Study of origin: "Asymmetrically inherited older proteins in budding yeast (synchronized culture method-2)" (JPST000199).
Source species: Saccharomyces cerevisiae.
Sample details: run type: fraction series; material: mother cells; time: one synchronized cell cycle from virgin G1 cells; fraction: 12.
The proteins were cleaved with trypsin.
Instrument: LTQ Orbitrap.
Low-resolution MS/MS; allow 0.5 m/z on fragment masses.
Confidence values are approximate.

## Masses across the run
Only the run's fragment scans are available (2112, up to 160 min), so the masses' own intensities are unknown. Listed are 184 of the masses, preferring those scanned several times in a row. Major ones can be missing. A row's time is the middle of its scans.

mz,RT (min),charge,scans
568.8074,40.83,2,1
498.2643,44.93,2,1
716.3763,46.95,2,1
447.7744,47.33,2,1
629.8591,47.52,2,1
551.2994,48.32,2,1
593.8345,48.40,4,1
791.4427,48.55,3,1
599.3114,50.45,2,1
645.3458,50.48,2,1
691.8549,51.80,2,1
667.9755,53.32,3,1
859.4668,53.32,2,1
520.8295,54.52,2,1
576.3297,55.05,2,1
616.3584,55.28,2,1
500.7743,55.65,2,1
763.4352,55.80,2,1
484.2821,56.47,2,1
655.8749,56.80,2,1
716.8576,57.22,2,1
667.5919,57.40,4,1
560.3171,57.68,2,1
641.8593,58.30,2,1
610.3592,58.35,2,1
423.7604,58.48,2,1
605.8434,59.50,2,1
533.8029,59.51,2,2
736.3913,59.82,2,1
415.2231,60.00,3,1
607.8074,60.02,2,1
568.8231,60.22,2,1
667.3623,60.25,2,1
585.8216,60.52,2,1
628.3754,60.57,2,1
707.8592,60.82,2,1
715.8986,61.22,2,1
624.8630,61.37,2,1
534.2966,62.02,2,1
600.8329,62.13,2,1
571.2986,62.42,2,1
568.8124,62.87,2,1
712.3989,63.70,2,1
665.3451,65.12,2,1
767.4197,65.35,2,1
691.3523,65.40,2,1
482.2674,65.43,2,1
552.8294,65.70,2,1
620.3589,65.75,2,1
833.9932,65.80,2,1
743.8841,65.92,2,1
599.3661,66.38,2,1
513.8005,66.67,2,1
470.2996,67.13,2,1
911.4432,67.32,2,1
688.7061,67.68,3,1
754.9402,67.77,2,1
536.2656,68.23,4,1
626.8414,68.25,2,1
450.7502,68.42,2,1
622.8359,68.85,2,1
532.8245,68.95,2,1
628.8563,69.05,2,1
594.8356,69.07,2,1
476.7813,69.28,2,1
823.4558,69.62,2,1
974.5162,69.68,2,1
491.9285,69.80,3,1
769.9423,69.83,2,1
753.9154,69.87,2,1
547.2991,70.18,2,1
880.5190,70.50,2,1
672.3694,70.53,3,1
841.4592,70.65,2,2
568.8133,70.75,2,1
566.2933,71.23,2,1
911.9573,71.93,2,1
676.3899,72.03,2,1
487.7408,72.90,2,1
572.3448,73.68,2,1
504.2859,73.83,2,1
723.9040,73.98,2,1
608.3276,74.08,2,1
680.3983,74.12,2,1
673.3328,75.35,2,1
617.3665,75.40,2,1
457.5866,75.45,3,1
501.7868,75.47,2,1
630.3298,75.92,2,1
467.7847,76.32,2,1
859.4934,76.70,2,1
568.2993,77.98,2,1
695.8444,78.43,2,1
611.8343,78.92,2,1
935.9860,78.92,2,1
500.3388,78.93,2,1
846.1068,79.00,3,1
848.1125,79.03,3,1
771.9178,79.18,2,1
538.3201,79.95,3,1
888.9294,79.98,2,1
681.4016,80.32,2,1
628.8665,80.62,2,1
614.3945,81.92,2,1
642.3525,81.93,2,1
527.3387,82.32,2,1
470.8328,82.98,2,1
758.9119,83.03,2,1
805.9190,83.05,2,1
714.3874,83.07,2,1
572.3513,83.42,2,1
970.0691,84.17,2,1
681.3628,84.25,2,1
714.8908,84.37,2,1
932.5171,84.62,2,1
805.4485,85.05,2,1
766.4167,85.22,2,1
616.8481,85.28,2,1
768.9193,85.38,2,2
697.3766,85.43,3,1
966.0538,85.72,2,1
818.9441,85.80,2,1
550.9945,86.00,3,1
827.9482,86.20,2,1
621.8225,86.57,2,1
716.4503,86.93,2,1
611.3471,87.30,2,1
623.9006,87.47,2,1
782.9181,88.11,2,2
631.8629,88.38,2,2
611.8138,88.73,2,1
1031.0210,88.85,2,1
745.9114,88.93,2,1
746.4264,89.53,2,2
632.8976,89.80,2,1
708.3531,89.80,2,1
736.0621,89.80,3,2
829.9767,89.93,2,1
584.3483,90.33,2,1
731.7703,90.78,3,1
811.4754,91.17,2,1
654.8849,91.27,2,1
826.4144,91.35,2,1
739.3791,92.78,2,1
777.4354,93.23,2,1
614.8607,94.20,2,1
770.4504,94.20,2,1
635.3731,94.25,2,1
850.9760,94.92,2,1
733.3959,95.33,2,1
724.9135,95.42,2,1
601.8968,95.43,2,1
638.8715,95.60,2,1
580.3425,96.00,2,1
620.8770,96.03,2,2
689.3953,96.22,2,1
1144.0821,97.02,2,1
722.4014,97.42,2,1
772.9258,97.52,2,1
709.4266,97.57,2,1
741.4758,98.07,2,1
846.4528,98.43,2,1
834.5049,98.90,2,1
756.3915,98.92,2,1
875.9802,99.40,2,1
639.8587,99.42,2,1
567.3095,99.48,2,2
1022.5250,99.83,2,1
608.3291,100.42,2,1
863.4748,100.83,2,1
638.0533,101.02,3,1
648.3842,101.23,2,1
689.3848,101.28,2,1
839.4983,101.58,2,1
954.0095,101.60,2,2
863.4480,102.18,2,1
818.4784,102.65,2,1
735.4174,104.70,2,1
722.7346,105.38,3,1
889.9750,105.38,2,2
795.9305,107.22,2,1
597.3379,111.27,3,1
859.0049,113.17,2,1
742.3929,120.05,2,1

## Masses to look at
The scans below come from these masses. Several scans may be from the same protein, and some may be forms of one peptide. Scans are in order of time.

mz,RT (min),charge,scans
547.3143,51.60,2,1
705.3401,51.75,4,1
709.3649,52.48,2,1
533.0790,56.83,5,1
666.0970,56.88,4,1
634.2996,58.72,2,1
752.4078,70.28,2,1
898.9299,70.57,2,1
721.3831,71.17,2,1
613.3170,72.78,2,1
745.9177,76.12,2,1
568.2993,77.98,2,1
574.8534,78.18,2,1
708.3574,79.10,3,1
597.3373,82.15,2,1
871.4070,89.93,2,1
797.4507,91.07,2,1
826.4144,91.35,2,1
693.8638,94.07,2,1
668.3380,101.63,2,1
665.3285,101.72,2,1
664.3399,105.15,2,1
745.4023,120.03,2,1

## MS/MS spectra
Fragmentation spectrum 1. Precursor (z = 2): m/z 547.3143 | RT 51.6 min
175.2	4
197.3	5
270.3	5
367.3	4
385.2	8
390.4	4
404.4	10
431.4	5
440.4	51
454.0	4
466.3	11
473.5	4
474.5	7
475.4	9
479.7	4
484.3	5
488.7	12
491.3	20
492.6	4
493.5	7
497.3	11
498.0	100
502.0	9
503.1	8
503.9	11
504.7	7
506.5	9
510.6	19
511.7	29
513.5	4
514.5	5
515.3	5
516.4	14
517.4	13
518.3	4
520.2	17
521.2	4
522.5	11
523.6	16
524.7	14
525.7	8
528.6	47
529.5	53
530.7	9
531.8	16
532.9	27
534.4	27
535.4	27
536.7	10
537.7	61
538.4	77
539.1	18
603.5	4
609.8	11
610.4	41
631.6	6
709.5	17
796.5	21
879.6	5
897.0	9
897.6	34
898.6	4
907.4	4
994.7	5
Putative peptide: VPTSVLSGAEK[+6.0201] (99%)
Protein: Myosin tail region-interacting protein MTI1 (BBC1, P47068)
Labelled peaks: 197.3 b2; 270.3 a3; 367.3 b4-H2O; 385.2 b4; 440.4 y9-H2O²⁺; 466.3 b5-H2O; 484.3 b5; 497.3 y5; 498.0 y10²⁺; 538.4 precursor-H2O²⁺; 610.4 y6; 709.5 y7; 796.5 y8; 879.6 y9-H2O; 897.6 y9; 898.6 y9 13C; 994.7 y10

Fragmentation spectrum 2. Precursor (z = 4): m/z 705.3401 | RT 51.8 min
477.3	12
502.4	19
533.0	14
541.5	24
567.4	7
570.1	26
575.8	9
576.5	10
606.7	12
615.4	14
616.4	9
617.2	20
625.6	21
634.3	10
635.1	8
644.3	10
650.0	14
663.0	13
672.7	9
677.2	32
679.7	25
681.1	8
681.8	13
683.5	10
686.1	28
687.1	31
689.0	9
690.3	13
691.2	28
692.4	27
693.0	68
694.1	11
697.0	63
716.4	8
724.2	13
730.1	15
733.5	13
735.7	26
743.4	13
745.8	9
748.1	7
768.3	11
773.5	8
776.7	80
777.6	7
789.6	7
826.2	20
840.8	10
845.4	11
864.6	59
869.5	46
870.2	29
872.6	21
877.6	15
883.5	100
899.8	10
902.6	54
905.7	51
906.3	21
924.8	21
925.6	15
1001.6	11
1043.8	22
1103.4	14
Putative peptide: NGGGGRPHGYQSVGNIEHEEQIAQQR (99%)
Protein: V-type proton ATPase subunit a, Golgi isoform (STV1, P37296)
Labelled peaks: 477.3 b10²⁺; 502.4 y4; 541.5 b11²⁺; 615.4 y5; 634.3 b13²⁺ or y10²⁺; 663.0 b14²⁺; 677.2 y17³⁺; 693.0 b20³⁺; 743.4 y6; 748.1 y12²⁺; 776.7 y13²⁺ or b16²⁺; 826.2 y14²⁺ or y21³⁺; 840.8 b17²⁺; 864.6 y23³⁺; 869.5 y15²⁺; 872.6 y7; 883.5 y24³⁺; 902.6 y25³⁺; 1001.6 y8; 1043.8 y18²⁺

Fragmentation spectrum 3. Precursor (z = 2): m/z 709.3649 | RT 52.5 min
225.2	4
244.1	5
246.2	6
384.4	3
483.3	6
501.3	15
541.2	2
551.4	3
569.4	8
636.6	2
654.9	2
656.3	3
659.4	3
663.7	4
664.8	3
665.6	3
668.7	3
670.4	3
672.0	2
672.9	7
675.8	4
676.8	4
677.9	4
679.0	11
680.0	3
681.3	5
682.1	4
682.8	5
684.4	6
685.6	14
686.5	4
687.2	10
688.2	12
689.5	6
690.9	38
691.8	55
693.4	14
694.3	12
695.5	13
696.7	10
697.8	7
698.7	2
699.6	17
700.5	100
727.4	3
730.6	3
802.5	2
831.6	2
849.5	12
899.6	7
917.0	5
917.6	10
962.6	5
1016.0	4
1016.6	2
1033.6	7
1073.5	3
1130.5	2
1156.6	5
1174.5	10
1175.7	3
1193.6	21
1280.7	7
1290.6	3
Putative peptide: HSC[+57.0215]AILNDVGTPK[+6.0201] (99%)
Protein: tRNA threonylcarbamoyladenosine dehydratase 2 (TCD2, P36101)
Labelled peaks: 225.2 b2; 541.2 a5; 569.4 b5; 700.5 precursor-H2O²⁺; 831.6 y8-H2O; 849.5 y8; 962.6 y9; 1016.6 y10-NH3; 1033.6 y10; 1193.6 y11; 1280.7 y12

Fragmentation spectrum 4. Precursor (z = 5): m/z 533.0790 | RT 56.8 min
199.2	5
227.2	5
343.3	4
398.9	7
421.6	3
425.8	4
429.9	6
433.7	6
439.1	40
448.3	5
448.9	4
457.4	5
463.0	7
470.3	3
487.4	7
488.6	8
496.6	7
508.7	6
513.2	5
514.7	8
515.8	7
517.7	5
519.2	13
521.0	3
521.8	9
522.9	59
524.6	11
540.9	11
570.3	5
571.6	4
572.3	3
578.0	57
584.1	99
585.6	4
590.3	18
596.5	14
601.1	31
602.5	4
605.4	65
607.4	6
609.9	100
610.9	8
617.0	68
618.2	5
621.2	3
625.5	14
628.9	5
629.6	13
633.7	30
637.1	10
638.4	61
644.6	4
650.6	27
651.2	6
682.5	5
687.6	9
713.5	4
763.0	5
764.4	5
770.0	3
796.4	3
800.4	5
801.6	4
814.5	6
Putative peptide: ILKDDQTVESYHIQDGHSVHLVK (99%)
Protein: Ubiquitin domain-containing protein DSK2 (DSK2, P48510)
Labelled peaks: 199.2 a2; 227.2 b2; 439.1 y8²⁺; 470.3 b4; 521.8 b9²⁺; 540.9 y14³⁺; 584.1 y15³⁺; 617.0 y11²⁺; 650.6 y17³⁺; 682.5 y6; 713.5 b6; 796.4 b7-H2O; 814.5 b7

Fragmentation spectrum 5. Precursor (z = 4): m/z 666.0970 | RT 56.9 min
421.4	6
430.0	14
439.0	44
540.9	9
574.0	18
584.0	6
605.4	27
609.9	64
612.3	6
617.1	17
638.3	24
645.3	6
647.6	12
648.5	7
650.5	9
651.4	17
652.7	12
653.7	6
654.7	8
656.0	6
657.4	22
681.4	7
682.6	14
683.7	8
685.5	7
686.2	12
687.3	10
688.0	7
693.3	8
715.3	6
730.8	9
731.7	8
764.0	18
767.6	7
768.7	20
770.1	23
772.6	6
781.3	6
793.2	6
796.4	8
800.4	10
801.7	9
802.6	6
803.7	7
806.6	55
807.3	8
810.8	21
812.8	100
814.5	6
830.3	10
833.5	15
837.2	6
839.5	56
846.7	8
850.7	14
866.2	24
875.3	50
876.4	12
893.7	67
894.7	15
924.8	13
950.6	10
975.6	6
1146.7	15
Same neutral mass as scan 4, at another charge and at about the same time. The peaks in common include that scan's b7, y6, y8²⁺, y11²⁺, y14³⁺ and y17³⁺.
Putative peptide: ILKDDQTVESYHIQDGHSVHLVK (99%)
Protein: Ubiquitin domain-containing protein DSK2 (DSK2, P48510)
Labelled peaks: 439.0 y8²⁺; 540.9 y14³⁺; 617.1 y11²⁺; 650.5 y17³⁺; 682.6 y6; 685.5 y12²⁺; 693.3 y18³⁺; 715.3 b12²⁺; 768.7 b20³⁺; 796.4 b7-H2O; 810.8 y14²⁺; 812.8 y21³⁺; 814.5 b7; 839.5 b22³⁺; 875.3 y15²⁺; 893.7 b15²⁺; 924.8 y16²⁺

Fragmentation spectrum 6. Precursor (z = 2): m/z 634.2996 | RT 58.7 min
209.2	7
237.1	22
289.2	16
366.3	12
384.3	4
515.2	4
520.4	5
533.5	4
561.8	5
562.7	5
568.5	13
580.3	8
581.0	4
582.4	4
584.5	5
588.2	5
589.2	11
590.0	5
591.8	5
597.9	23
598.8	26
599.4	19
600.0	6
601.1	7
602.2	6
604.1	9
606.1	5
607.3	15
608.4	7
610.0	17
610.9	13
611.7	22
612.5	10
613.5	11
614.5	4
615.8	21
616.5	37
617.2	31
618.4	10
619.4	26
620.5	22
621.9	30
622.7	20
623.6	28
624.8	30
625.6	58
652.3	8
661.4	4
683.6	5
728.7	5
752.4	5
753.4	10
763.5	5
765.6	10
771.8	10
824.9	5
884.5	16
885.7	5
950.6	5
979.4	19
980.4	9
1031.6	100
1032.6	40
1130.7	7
Putative peptide: HVFMTFTDNR (99%)
Protein: Nucleoporin NUP170 (NUP170, P38181)
Labelled peaks: 209.2 a2; 237.1 b2; 289.2 y2; 366.3 b3-H2O; 384.3 b3; 515.2 b4; 616.5 b5; 625.6 precursor-H2O²⁺; 652.3 y5; 753.4 y6; 763.5 b6; 884.5 y7; 979.4 b8; 980.4 b8 13C; 1031.6 y8; 1032.6 y8 13C; 1130.7 y9

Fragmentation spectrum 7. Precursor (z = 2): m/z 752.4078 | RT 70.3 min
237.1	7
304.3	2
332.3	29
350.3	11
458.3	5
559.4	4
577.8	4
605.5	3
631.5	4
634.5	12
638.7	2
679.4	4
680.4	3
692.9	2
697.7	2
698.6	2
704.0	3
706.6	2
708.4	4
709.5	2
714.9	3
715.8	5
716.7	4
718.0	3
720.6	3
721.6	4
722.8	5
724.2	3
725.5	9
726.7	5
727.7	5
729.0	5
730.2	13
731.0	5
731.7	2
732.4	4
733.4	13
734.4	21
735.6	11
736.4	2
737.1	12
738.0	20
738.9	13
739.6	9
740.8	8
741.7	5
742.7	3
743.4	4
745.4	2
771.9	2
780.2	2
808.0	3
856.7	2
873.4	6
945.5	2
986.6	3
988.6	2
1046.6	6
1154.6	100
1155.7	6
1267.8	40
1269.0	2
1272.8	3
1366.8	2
Putative peptide: HVIPAIQWTPEGR (99%)
Protein: Polyadenylation factor subunit 2 (PFS2, P42841)
Labelled peaks: 237.1 b2; 332.3 b3-H2O; 350.3 b3; 458.3 y4; 559.4 y5; 577.8 y10²⁺; 631.5 b6; 634.5 y11²⁺; 743.4 precursor-H2O²⁺; 745.4 y6; 873.4 y7; 945.5 b8; 986.6 y8; 1046.6 b9; 1154.6 y10; 1155.7 y10 13C; 1267.8 y11; 1272.8 b11; 1366.8 y12

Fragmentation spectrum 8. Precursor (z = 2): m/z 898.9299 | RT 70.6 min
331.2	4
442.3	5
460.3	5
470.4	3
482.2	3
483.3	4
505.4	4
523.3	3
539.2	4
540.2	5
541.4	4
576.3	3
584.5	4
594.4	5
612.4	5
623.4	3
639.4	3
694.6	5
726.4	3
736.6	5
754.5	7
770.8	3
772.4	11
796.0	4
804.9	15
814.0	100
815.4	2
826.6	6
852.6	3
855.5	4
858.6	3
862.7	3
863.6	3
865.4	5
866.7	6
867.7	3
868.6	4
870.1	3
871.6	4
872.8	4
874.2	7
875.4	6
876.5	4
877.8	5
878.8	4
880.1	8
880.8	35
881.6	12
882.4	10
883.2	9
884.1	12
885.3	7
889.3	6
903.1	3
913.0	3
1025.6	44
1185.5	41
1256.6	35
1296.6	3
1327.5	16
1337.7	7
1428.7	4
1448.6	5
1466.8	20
Putative peptide: GLPTTAAC[+57.0215]PSFAYEPSK (99%)
Protein: Urea amidolyase (DUR1,2, P32528)
Labelled peaks: 331.2 y3; 460.3 y4; 470.4 b5; 523.3 b6-H2O; 594.4 b7-H2O; 612.4 b7; 623.4 y5; 772.4 b8; 804.9 y15-H2O²⁺; 814.0 y15²⁺; 1025.6 y9; 1185.5 y10; 1256.6 y11; 1327.5 y12; 1337.7 b13; 1428.7 y13; 1448.6 b14-H2O; 1466.8 b14

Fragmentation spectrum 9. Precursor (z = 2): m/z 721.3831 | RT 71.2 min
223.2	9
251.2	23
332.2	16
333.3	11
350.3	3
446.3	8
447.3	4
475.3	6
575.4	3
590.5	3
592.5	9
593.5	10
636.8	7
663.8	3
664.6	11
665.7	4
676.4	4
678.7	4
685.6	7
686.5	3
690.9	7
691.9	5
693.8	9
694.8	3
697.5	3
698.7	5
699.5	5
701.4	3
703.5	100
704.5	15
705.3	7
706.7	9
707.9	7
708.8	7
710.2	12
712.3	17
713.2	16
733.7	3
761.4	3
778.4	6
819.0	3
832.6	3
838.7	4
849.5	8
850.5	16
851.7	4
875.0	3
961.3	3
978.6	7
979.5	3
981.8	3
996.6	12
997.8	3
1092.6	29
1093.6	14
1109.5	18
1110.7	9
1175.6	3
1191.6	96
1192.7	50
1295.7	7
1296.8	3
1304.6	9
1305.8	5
Putative peptide: HIVNQWAFIGEK (99%)
Protein: Mevalonate kinase (ERG12, P07277)
Labelled peaks: 223.2 a2; 251.2 b2; 332.2 b3-H2O; 333.3 y3; 350.3 b3; 592.5 b5; 593.5 y5; 664.6 y6; 665.7 y6 13C; 712.3 precursor-H2O²⁺; 761.4 b6-NH3; 778.4 b6; 849.5 b7; 850.5 y7; 851.7 y7 13C; 996.6 b8; 997.8 b8 13C; 1092.6 y9; 1093.6 y9 13C; 1191.6 y10; 1192.7 y10 13C; 1295.7 b11; 1296.8 b11 13C; 1304.6 y11; 1305.8 y11 13C

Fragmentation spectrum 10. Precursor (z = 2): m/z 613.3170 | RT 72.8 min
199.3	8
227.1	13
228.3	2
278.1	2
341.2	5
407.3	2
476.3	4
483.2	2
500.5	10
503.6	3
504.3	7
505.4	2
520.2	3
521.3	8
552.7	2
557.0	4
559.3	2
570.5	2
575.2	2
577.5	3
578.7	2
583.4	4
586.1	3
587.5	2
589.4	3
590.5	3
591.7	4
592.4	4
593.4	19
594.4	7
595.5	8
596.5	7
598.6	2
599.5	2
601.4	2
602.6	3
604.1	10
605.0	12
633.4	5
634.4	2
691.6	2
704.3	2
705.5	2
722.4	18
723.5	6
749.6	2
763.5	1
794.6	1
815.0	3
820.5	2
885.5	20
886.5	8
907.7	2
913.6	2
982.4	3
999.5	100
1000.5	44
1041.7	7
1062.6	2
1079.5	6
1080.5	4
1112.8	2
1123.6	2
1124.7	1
Putative peptide: IINYEPYWK (99%)
Protein: Phosphate system positive regulatory protein PHO81 (PHO81, P17442)
Labelled peaks: 199.3 a2; 227.1 b2; 341.2 b3; 476.3 a4; 500.5 y7²⁺; 504.3 b4; 505.4 b4 13C; 593.4 y4; 594.4 y4 13C; 604.1 precursor-H2O²⁺; 633.4 b5; 634.4 b5 13C; 704.3 y5-H2O; 722.4 y5; 723.5 y5 13C; 885.5 y6; 886.5 y6 13C; 982.4 y7-NH3; 999.5 y7; 1000.5 y7 13C; 1079.5 b8; 1080.5 b8 13C

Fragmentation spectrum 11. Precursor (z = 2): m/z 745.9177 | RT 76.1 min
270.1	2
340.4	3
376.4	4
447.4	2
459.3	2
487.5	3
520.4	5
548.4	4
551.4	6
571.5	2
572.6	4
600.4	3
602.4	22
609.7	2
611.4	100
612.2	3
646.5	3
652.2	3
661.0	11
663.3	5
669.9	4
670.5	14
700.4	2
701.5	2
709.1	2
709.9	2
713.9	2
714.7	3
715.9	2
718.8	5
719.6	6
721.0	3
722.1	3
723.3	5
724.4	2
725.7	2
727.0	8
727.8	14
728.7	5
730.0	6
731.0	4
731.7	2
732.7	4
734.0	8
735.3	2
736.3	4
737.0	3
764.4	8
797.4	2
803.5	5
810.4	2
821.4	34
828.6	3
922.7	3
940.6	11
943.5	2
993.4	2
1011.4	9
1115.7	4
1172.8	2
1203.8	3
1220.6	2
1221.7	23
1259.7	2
Putative peptide: GIVPIALGTDTAGSGR[+6.0201] (60%); or something else (40%)
Protein: Urea amidolyase (DUR1,2, P32528), if the peptide is right
Labelled peaks: 551.4 b6; 602.4 y13-H2O²⁺; 611.4 y13²⁺; 646.5 b7-H2O; 661.0 y14²⁺; 810.4 y9-NH3; 940.6 y10; 993.4 y11-H2O; 1011.4 y11; 1203.8 y13-H2O; 1221.7 y13

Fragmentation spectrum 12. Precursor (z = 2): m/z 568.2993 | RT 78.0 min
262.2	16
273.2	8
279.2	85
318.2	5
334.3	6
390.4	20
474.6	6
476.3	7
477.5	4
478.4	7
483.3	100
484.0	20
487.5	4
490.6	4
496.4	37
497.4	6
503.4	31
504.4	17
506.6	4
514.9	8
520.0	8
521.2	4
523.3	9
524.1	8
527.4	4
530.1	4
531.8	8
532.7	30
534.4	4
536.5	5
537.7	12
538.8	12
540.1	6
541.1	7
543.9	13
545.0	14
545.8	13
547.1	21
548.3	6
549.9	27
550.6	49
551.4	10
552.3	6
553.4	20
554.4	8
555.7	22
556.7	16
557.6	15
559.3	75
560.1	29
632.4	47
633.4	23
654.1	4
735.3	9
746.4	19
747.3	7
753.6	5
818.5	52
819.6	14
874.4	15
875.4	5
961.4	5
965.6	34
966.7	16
Putative peptide: AVFWEIQSR (99%)
Protein: Pre-mRNA-splicing factor 8 (PRP8, P33334)
Labelled peaks: 262.2 y2; 318.2 b3; 390.4 y3; 476.3 a4; 483.3 y7²⁺; 503.4 y4; 504.4 b4; 532.7 y8²⁺; 559.3 precursor-H2O²⁺; 632.4 y5; 746.4 b6; 747.3 b6 13C; 818.5 y6; 819.6 y6 13C; 874.4 b7; 875.4 b7 13C; 961.4 b8; 965.6 y7; 966.7 y7 13C

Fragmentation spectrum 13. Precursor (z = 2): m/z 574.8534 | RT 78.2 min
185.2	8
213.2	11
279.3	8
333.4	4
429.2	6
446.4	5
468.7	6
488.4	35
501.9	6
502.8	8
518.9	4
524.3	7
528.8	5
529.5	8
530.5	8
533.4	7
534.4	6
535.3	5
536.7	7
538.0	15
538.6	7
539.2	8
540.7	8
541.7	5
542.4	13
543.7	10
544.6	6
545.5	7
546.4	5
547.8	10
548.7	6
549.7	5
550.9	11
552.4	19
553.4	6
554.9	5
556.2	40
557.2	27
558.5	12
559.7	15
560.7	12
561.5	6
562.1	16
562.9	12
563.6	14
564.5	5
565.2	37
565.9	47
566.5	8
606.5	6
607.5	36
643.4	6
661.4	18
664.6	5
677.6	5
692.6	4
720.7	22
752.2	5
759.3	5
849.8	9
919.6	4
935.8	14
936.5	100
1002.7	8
Putative peptide: VISEILNNIK[+6.0201] (50%); or something else (50%)
Protein: Metal resistance protein YCF1 (YCF1, P39109), if the peptide is right
Labelled peaks: 185.2 a2; 213.2 b2; 429.2 b4; 524.3 b5-H2O; 542.4 b5; 565.9 precursor-H2O²⁺; 607.5 y5; 720.7 y6; 849.8 y7; 919.6 y8-NH3; 936.5 y8

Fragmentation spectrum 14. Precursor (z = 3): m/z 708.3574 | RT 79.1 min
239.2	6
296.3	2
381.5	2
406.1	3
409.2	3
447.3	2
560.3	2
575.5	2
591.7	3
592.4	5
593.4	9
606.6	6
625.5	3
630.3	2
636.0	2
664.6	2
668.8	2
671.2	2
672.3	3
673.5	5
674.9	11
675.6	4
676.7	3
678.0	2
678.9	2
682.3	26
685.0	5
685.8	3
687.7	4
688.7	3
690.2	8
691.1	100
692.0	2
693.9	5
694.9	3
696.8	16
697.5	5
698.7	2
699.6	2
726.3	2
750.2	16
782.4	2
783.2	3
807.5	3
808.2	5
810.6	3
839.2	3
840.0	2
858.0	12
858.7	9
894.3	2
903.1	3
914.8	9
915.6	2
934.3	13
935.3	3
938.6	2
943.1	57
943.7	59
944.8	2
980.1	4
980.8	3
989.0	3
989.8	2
Putative peptide: THGLTDGTEC[+57.0215]LQHLIQTAK (99%)
Protein: Myosin-2 (MYO2, P19524)
Labelled peaks: 239.2 b2; 296.3 b3; 409.2 b4; 447.3 y4; 593.4 b11²⁺; 606.6 y10²⁺; 625.5 b6; 673.5 y6; 674.9 y18³⁺; 682.3 b7; 750.2 y13²⁺; 782.4 b14²⁺; 807.5 y14²⁺; 810.6 y7; 839.2 b15²⁺; 858.0 y15²⁺; 903.1 b16²⁺; 914.8 y16²⁺; 934.3 y17-H2O²⁺; 938.6 y8; 943.1 y17²⁺; 989.0 b18²⁺

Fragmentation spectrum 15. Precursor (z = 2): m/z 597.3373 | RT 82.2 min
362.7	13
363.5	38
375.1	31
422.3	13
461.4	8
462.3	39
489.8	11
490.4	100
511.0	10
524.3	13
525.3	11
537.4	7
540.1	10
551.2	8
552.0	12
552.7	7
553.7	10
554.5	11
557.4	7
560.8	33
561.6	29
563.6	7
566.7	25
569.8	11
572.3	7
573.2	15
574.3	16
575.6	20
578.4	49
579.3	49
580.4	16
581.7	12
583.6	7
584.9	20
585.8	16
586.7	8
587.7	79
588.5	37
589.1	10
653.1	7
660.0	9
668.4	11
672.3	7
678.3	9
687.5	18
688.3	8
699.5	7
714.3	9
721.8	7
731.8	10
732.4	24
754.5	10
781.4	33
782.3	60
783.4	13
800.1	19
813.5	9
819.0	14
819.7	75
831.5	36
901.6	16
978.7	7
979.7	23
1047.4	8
Putative peptide: VDC[+57.0215]PFIVPLK[+6.0201] (98%)
Protein: Serine/threonine-protein kinase YPK1 (YPK1, P12688) (or a close relative)
Labelled peaks: 363.5 y3; 375.1 b3; 462.3 y4; 490.4 y8²⁺; 557.4 y5-H2O; 575.6 y5; 732.4 b6; 813.5 b7-H2O; 819.7 y7; 831.5 b7; 979.7 y8

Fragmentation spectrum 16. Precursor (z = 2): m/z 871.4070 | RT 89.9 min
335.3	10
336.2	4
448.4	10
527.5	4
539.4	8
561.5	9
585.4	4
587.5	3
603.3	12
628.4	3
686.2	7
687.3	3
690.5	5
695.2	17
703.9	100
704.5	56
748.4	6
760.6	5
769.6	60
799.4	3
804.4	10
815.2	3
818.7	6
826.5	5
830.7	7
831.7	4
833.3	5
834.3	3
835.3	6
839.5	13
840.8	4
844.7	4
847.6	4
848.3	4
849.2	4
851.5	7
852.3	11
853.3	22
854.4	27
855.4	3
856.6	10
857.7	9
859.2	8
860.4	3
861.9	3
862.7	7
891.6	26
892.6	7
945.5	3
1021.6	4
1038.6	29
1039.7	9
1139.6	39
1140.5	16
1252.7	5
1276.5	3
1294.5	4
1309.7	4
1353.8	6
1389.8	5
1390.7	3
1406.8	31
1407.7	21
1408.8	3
Putative peptide: GM[+15.9949]MPGLTFSNELIC[+57.0215]R (90%); or GMM[+15.9949]PGLTFSNELIC[+57.0215]R (5%)
These differ only in where the modification sits.
Protein: Ribonucleoside-diphosphate reductase small chain 1 (RNR2, P09938)
Labelled peaks (first sequence): 335.3 y2; 448.4 y3; 561.5 y4; 585.4 b6-H2O; 603.3 b6; 686.2 b7-H2O; 687.3 b7-H2O 13C; 690.5 y5; 695.2 y12-H2O²⁺; 703.9 y12²⁺; 704.5 b7; 769.6 y13²⁺; 804.4 y6; 833.3 b8-H2O; 834.3 b8-H2O 13C; 851.5 b8; 891.6 y7; 892.6 y7 13C; 1021.6 y8-NH3; 1038.6 y8; 1039.7 y8 13C; 1139.6 y9; 1140.5 y9 13C; 1252.7 y10; 1276.5 b12-H2O; 1294.5 b12; 1309.7 y11; 1406.8 y12

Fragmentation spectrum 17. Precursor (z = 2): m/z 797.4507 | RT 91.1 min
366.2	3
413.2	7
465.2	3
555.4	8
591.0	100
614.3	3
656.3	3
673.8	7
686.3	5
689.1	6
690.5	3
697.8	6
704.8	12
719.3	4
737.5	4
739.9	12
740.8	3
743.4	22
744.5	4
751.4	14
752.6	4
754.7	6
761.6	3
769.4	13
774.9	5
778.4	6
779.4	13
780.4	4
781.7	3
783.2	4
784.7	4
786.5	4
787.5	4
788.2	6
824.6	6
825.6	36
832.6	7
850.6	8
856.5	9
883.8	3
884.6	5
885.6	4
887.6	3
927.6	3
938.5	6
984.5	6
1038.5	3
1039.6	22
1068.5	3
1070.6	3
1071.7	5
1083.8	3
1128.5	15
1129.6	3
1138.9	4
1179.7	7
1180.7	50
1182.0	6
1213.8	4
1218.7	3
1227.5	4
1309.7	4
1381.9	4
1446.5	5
Putative peptide: AQQQVTIPELVSFK[+6.0201] (70%); or something else (30%)
Protein: Restriction of telomere capping protein 5 (RTC5, Q12108), if the peptide is right
Labelled peaks: 555.4 b5; 656.3 b6; 751.4 b7-H2O; 752.6 b7-H2O 13C; 769.4 b7; 825.6 y7; 938.5 y8; 1039.6 y9; 1179.7 a11

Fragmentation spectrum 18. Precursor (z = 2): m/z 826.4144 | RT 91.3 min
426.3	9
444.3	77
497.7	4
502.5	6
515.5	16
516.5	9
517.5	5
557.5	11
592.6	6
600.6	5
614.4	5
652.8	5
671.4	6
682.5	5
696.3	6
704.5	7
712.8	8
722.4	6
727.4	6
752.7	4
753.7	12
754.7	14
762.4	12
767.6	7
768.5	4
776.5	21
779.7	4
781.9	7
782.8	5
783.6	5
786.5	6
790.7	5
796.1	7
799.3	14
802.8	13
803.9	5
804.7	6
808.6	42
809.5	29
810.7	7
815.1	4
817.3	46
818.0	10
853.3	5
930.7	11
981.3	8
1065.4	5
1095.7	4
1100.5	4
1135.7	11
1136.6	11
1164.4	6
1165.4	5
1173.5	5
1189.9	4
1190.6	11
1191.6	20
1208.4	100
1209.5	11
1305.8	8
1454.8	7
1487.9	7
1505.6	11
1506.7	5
Putative peptide: ATC[+57.0215]EFLMQNIPSLK (99%)
Protein: Protein BUR2 (BUR2, Q05949)
Labelled peaks: 426.3 y4-H2O; 444.3 y4; 557.5 y5; 671.4 y6; 722.4 b6; 799.3 y7; 817.3 precursor-H2O²⁺; 853.3 b7; 930.7 y8; 981.3 b8; 1173.5 y10-NH3; 1190.6 y10 or b10-H2O; 1191.6 b10-NH3; 1208.4 b10; 1209.5 b10 13C; 1305.8 b11; 1505.6 b13; 1506.7 b13 13C

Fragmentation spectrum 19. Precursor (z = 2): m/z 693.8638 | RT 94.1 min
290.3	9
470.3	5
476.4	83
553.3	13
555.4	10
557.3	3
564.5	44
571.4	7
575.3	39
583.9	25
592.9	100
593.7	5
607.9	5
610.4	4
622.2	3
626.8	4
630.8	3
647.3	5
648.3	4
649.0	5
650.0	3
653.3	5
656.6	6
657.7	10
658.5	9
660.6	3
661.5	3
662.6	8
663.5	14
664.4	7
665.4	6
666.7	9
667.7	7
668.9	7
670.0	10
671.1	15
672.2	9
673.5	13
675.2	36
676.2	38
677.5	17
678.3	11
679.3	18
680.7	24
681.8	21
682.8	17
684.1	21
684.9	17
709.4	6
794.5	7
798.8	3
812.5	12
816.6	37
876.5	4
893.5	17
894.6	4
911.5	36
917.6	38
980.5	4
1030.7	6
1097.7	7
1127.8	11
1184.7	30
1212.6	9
Putative peptide: AMGPLTQLVWDR (99%)
Protein: Citrate synthase 3, mitochondrial (CIT3, P43635)
Labelled peaks: 290.3 y2; 470.3 b5; 476.4 y3; 553.3 b6-H2O; 555.4 y9-H2O²⁺; 557.3 y4-H2O; 564.5 y9²⁺; 571.4 b6; 575.3 y4; 583.9 y10-H2O²⁺; 592.9 y10²⁺; 658.5 y11²⁺; 794.5 b8-H2O; 812.5 b8; 816.6 y6; 893.5 b9-H2O; 911.5 b9; 917.6 y7; 1030.7 y8; 1097.7 b10; 1127.8 y9; 1184.7 y10; 1212.6 b11

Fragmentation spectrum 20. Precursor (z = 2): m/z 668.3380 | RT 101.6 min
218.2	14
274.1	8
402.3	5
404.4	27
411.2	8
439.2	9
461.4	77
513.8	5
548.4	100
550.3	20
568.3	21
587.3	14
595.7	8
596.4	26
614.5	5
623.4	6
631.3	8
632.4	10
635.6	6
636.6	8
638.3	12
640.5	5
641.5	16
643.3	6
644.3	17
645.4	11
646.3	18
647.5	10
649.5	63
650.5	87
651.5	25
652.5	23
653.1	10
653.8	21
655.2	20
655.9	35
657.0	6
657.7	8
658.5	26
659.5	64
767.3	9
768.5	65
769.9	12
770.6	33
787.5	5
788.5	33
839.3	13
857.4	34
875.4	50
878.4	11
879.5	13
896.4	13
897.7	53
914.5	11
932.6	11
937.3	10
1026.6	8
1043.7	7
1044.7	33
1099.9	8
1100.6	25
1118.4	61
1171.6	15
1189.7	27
Putative peptide: GSFFETLSGWAK[+6.0201] (65%); or something else (35%)
Protein: Acetyl-CoA carboxylase (ACC1, Q00955), if the peptide is right
Labelled peaks: 274.1 b3-H2O; 411.2 a4; 439.2 b4; 513.8 y9-H2O²⁺; 550.3 b5-H2O; 568.3 b5; 596.4 y10²⁺; 659.5 precursor-H2O²⁺; 768.5 y7; 879.5 y8-H2O; 897.7 y8; 1026.6 y9-H2O; 1044.7 y9

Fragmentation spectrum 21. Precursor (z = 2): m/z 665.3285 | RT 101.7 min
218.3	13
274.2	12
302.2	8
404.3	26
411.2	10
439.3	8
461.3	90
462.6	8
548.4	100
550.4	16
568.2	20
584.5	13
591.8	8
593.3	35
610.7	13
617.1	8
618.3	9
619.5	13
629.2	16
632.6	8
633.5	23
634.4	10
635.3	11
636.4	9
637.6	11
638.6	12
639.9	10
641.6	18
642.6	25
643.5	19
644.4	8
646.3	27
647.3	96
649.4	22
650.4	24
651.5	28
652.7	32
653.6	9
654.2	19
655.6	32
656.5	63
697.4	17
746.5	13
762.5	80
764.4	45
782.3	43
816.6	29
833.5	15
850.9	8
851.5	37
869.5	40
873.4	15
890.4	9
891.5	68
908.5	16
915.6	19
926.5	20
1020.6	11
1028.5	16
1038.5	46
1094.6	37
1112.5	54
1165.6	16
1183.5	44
Putative peptide: GSFFETLSGWAK (99%)
Protein: Acetyl-CoA carboxylase (ACC1, Q00955)
Labelled peaks: 218.3 y2; 274.2 b3-H2O; 404.3 y3; 411.2 a4; 439.3 b4; 461.3 y4; 548.4 y5; 550.4 b5-H2O; 568.2 b5; 593.3 y10²⁺; 656.5 precursor-H2O²⁺; 762.5 y7; 764.4 b7-H2O; 782.3 b7; 869.5 b8; 873.4 y8-H2O; 891.5 y8; 908.5 b9-H2O; 926.5 b9; 1020.6 y9-H2O; 1038.5 y9; 1094.6 b10-H2O; 1112.5 b10; 1165.6 b11-H2O; 1183.5 b11

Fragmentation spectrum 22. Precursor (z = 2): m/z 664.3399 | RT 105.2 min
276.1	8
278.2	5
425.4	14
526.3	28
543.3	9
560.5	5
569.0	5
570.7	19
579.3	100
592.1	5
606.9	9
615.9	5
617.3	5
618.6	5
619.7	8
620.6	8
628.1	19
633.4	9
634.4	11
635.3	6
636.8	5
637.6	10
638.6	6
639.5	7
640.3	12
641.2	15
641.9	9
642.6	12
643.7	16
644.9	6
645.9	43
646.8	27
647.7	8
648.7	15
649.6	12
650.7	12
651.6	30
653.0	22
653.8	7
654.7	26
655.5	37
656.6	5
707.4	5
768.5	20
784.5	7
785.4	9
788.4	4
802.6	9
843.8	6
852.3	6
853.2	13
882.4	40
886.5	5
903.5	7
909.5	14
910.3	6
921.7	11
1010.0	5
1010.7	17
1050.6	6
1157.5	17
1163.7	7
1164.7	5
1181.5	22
Putative peptide: GIFQNIETFMK (99%)
Protein: GTPase-activating protein GYP2 (MDR1, P53258)
Labelled peaks: 278.2 y2; 425.4 y3; 526.3 y4; 543.3 b5-NH3; 560.5 b5; 579.3 y9²⁺; 768.5 y6; 784.5 b7-H2O; 785.4 b7-NH3; 802.6 b7; 882.4 y7; 886.5 b8-NH3; 903.5 b8; 1010.7 y8; 1050.6 b9; 1157.5 y9; 1163.7 b10-H2O; 1181.5 b10

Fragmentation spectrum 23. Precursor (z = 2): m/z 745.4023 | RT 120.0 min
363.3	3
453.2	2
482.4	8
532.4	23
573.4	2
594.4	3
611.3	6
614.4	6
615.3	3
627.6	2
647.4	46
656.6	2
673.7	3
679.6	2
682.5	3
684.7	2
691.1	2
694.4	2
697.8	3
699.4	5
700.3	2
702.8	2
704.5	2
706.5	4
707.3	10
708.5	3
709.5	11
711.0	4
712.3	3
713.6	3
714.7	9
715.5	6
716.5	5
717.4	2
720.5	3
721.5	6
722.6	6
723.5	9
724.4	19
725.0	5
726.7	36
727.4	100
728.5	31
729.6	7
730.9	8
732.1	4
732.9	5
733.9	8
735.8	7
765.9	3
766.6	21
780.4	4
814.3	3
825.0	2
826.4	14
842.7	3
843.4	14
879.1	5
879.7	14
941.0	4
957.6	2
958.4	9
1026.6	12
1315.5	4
Putative peptide: AFNMFILDPIFR[+6.0201] (25%); or something else (75%)
Protein: Elongation factor 2 (EFT1, P32324), if the peptide is right
Labelled peaks: 594.4 b5-NH3; 611.3 b5; 706.5 b6-H2O; 707.3 b6-NH3; 724.4 b6; 766.6 y6; 879.7 y7; 1026.6 y8

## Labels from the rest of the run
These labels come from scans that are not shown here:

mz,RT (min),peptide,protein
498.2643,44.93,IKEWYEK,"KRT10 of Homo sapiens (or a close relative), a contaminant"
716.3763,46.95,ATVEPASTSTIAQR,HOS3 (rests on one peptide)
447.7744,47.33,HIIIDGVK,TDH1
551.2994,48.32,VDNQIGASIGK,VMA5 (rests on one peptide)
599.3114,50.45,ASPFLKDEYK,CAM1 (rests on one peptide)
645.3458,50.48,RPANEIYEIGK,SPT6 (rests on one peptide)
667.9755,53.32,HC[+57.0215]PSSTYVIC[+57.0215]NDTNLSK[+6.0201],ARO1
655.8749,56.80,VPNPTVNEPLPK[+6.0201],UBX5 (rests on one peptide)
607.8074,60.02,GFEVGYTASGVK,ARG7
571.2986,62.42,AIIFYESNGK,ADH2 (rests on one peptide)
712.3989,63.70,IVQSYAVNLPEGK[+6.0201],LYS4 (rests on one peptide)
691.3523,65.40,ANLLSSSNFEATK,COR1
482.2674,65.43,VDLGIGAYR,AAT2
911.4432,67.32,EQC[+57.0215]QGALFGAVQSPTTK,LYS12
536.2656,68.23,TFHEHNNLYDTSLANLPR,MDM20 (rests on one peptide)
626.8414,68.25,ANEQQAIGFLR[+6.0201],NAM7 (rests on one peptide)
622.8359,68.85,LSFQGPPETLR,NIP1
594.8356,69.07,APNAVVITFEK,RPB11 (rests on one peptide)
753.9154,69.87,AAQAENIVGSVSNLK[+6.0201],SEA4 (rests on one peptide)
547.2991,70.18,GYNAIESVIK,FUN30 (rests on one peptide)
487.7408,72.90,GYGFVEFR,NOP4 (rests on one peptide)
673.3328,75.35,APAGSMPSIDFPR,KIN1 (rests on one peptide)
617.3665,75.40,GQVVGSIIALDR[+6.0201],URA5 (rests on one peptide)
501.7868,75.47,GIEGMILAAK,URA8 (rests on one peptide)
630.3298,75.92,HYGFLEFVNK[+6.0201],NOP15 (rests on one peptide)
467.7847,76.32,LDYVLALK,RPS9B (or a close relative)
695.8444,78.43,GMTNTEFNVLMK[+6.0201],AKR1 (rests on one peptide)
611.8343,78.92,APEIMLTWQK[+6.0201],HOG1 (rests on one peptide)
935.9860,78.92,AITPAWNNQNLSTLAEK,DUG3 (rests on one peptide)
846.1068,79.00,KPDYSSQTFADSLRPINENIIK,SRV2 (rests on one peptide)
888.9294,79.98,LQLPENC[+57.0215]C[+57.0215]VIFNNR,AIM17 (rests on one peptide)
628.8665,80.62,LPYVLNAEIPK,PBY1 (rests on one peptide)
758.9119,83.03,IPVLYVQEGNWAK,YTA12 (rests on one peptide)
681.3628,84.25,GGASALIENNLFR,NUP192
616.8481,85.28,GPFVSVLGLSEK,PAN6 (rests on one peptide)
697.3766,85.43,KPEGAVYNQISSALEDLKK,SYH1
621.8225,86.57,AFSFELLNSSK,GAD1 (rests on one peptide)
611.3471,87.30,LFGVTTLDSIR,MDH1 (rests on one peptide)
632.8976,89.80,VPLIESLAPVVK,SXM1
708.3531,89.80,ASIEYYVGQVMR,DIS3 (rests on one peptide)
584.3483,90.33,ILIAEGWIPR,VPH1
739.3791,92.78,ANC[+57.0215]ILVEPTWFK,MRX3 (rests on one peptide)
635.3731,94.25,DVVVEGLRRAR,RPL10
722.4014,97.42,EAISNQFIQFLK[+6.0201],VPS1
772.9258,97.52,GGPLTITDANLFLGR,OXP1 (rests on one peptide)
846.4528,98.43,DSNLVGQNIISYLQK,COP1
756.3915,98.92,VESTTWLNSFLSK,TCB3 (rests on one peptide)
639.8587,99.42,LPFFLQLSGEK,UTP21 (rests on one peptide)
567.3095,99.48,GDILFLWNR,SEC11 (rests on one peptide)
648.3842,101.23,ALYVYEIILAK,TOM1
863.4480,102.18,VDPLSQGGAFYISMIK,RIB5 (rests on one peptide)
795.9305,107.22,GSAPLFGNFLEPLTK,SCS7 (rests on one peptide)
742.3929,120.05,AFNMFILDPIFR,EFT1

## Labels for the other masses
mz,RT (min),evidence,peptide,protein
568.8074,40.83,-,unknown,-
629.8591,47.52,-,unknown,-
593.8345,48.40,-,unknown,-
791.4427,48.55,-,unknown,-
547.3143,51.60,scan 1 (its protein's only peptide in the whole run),VPTSVLSGAEK[+6.0201],BBC1 (rests on one peptide)
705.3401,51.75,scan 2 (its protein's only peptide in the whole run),NGGGGRPHGYQSVGNIEHEEQIAQQR,STV1 (rests on one peptide)
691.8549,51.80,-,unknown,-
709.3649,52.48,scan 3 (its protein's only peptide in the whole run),HSC[+57.0215]AILNDVGTPK[+6.0201],TCD2 (rests on one peptide)
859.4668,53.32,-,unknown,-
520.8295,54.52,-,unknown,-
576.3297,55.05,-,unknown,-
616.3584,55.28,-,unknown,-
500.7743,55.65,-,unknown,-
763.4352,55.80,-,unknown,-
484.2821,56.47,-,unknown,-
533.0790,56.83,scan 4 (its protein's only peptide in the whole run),ILKDDQTVESYHIQDGHSVHLVK,DSK2 (rests on one peptide)
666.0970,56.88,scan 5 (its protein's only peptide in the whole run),ILKDDQTVESYHIQDGHSVHLVK,DSK2 (rests on one peptide)
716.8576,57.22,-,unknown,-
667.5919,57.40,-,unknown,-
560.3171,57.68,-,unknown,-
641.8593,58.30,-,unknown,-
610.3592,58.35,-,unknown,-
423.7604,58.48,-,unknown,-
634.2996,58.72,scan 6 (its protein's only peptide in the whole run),HVFMTFTDNR,NUP170 (rests on one peptide)
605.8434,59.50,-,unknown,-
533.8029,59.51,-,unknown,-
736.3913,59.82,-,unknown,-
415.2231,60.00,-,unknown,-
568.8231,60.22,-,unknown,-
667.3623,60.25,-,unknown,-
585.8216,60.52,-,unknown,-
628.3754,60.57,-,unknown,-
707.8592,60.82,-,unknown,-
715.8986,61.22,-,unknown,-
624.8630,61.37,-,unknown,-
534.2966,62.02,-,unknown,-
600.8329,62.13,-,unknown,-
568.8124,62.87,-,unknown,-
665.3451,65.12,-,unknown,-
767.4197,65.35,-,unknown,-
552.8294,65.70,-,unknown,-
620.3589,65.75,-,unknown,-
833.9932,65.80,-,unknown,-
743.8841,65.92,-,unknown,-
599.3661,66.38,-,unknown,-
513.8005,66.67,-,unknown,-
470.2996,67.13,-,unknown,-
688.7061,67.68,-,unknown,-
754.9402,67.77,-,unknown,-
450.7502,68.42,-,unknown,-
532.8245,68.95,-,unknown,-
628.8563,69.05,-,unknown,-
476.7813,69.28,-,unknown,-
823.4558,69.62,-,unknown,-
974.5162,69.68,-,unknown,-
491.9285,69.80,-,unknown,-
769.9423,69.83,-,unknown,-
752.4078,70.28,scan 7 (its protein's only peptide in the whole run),HVIPAIQWTPEGR,PFS2 (rests on one peptide)
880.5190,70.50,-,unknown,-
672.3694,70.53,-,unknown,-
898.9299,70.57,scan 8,GLPTTAAC[+57.0215]PSFAYEPSK,"DUR1,2"
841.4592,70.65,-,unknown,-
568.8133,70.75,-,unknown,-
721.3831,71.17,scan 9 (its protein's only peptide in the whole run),HIVNQWAFIGEK,ERG12 (rests on one peptide)
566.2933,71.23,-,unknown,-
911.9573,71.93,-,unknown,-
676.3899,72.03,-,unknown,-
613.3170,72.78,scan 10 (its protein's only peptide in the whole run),IINYEPYWK,PHO81 (rests on one peptide)
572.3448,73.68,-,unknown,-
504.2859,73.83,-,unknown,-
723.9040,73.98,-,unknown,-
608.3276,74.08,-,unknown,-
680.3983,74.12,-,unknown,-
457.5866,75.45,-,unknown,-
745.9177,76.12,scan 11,GIVPIALGTDTAGSGR[+6.0201] (uncertain),"DUR1,2, if the peptide is right"
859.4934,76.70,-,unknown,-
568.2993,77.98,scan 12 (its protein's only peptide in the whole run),AVFWEIQSR,PRP8 (rests on one peptide)
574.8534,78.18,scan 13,VISEILNNIK[+6.0201] (uncertain),"YCF1, if the peptide is right"
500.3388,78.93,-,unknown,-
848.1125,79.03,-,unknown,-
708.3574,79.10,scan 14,THGLTDGTEC[+57.0215]LQHLIQTAK,MYO2
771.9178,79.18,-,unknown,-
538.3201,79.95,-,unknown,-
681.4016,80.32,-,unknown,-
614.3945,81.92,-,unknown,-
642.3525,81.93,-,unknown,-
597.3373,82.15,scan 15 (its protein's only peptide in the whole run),VDC[+57.0215]PFIVPLK[+6.0201],YPK1 (or a close relative) (rests on one peptide)
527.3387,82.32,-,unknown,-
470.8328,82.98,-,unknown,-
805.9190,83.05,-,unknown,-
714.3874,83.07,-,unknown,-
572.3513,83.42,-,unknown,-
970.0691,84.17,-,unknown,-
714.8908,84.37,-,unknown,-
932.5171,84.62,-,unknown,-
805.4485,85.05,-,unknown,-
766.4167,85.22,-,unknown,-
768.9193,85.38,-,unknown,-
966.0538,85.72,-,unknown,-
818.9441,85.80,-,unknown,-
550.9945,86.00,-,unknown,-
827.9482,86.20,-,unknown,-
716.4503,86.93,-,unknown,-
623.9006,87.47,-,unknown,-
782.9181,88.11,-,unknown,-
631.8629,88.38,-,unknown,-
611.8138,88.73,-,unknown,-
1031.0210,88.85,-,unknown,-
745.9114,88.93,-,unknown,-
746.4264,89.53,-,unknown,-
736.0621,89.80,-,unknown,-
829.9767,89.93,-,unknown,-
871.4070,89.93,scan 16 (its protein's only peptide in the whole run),GM[+15.9949]MPGLTFSNELIC[+57.0215]R (site uncertain),RNR2 (rests on one peptide)
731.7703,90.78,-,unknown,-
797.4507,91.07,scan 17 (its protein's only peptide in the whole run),AQQQVTIPELVSFK[+6.0201] (uncertain),"RTC5, if the peptide is right (rests on one peptide)"
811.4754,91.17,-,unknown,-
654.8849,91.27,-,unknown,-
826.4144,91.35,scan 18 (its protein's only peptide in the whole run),ATC[+57.0215]EFLMQNIPSLK,BUR2 (rests on one peptide)
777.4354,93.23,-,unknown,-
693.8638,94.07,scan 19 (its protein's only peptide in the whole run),AMGPLTQLVWDR,CIT3 (rests on one peptide)
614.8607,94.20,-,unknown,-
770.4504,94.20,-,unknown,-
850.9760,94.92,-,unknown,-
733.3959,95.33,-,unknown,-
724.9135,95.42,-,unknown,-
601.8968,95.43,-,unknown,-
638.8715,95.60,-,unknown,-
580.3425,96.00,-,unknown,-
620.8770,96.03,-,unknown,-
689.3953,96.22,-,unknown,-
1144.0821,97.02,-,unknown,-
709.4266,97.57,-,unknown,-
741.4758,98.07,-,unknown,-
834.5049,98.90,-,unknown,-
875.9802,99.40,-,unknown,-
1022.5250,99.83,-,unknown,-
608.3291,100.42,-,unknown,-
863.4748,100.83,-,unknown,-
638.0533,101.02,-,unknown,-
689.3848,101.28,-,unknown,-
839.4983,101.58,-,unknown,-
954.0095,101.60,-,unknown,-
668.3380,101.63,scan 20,GSFFETLSGWAK[+6.0201] (uncertain),"ACC1, if the peptide is right"
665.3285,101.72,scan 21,GSFFETLSGWAK,ACC1
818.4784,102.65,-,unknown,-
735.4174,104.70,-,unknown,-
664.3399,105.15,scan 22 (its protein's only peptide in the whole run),GIFQNIETFMK,MDR1 (rests on one peptide)
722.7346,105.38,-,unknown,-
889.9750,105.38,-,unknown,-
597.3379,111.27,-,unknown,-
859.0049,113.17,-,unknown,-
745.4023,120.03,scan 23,AFNMFILDPIFR[+6.0201] (only a guess),"EFT1, if the peptide is right"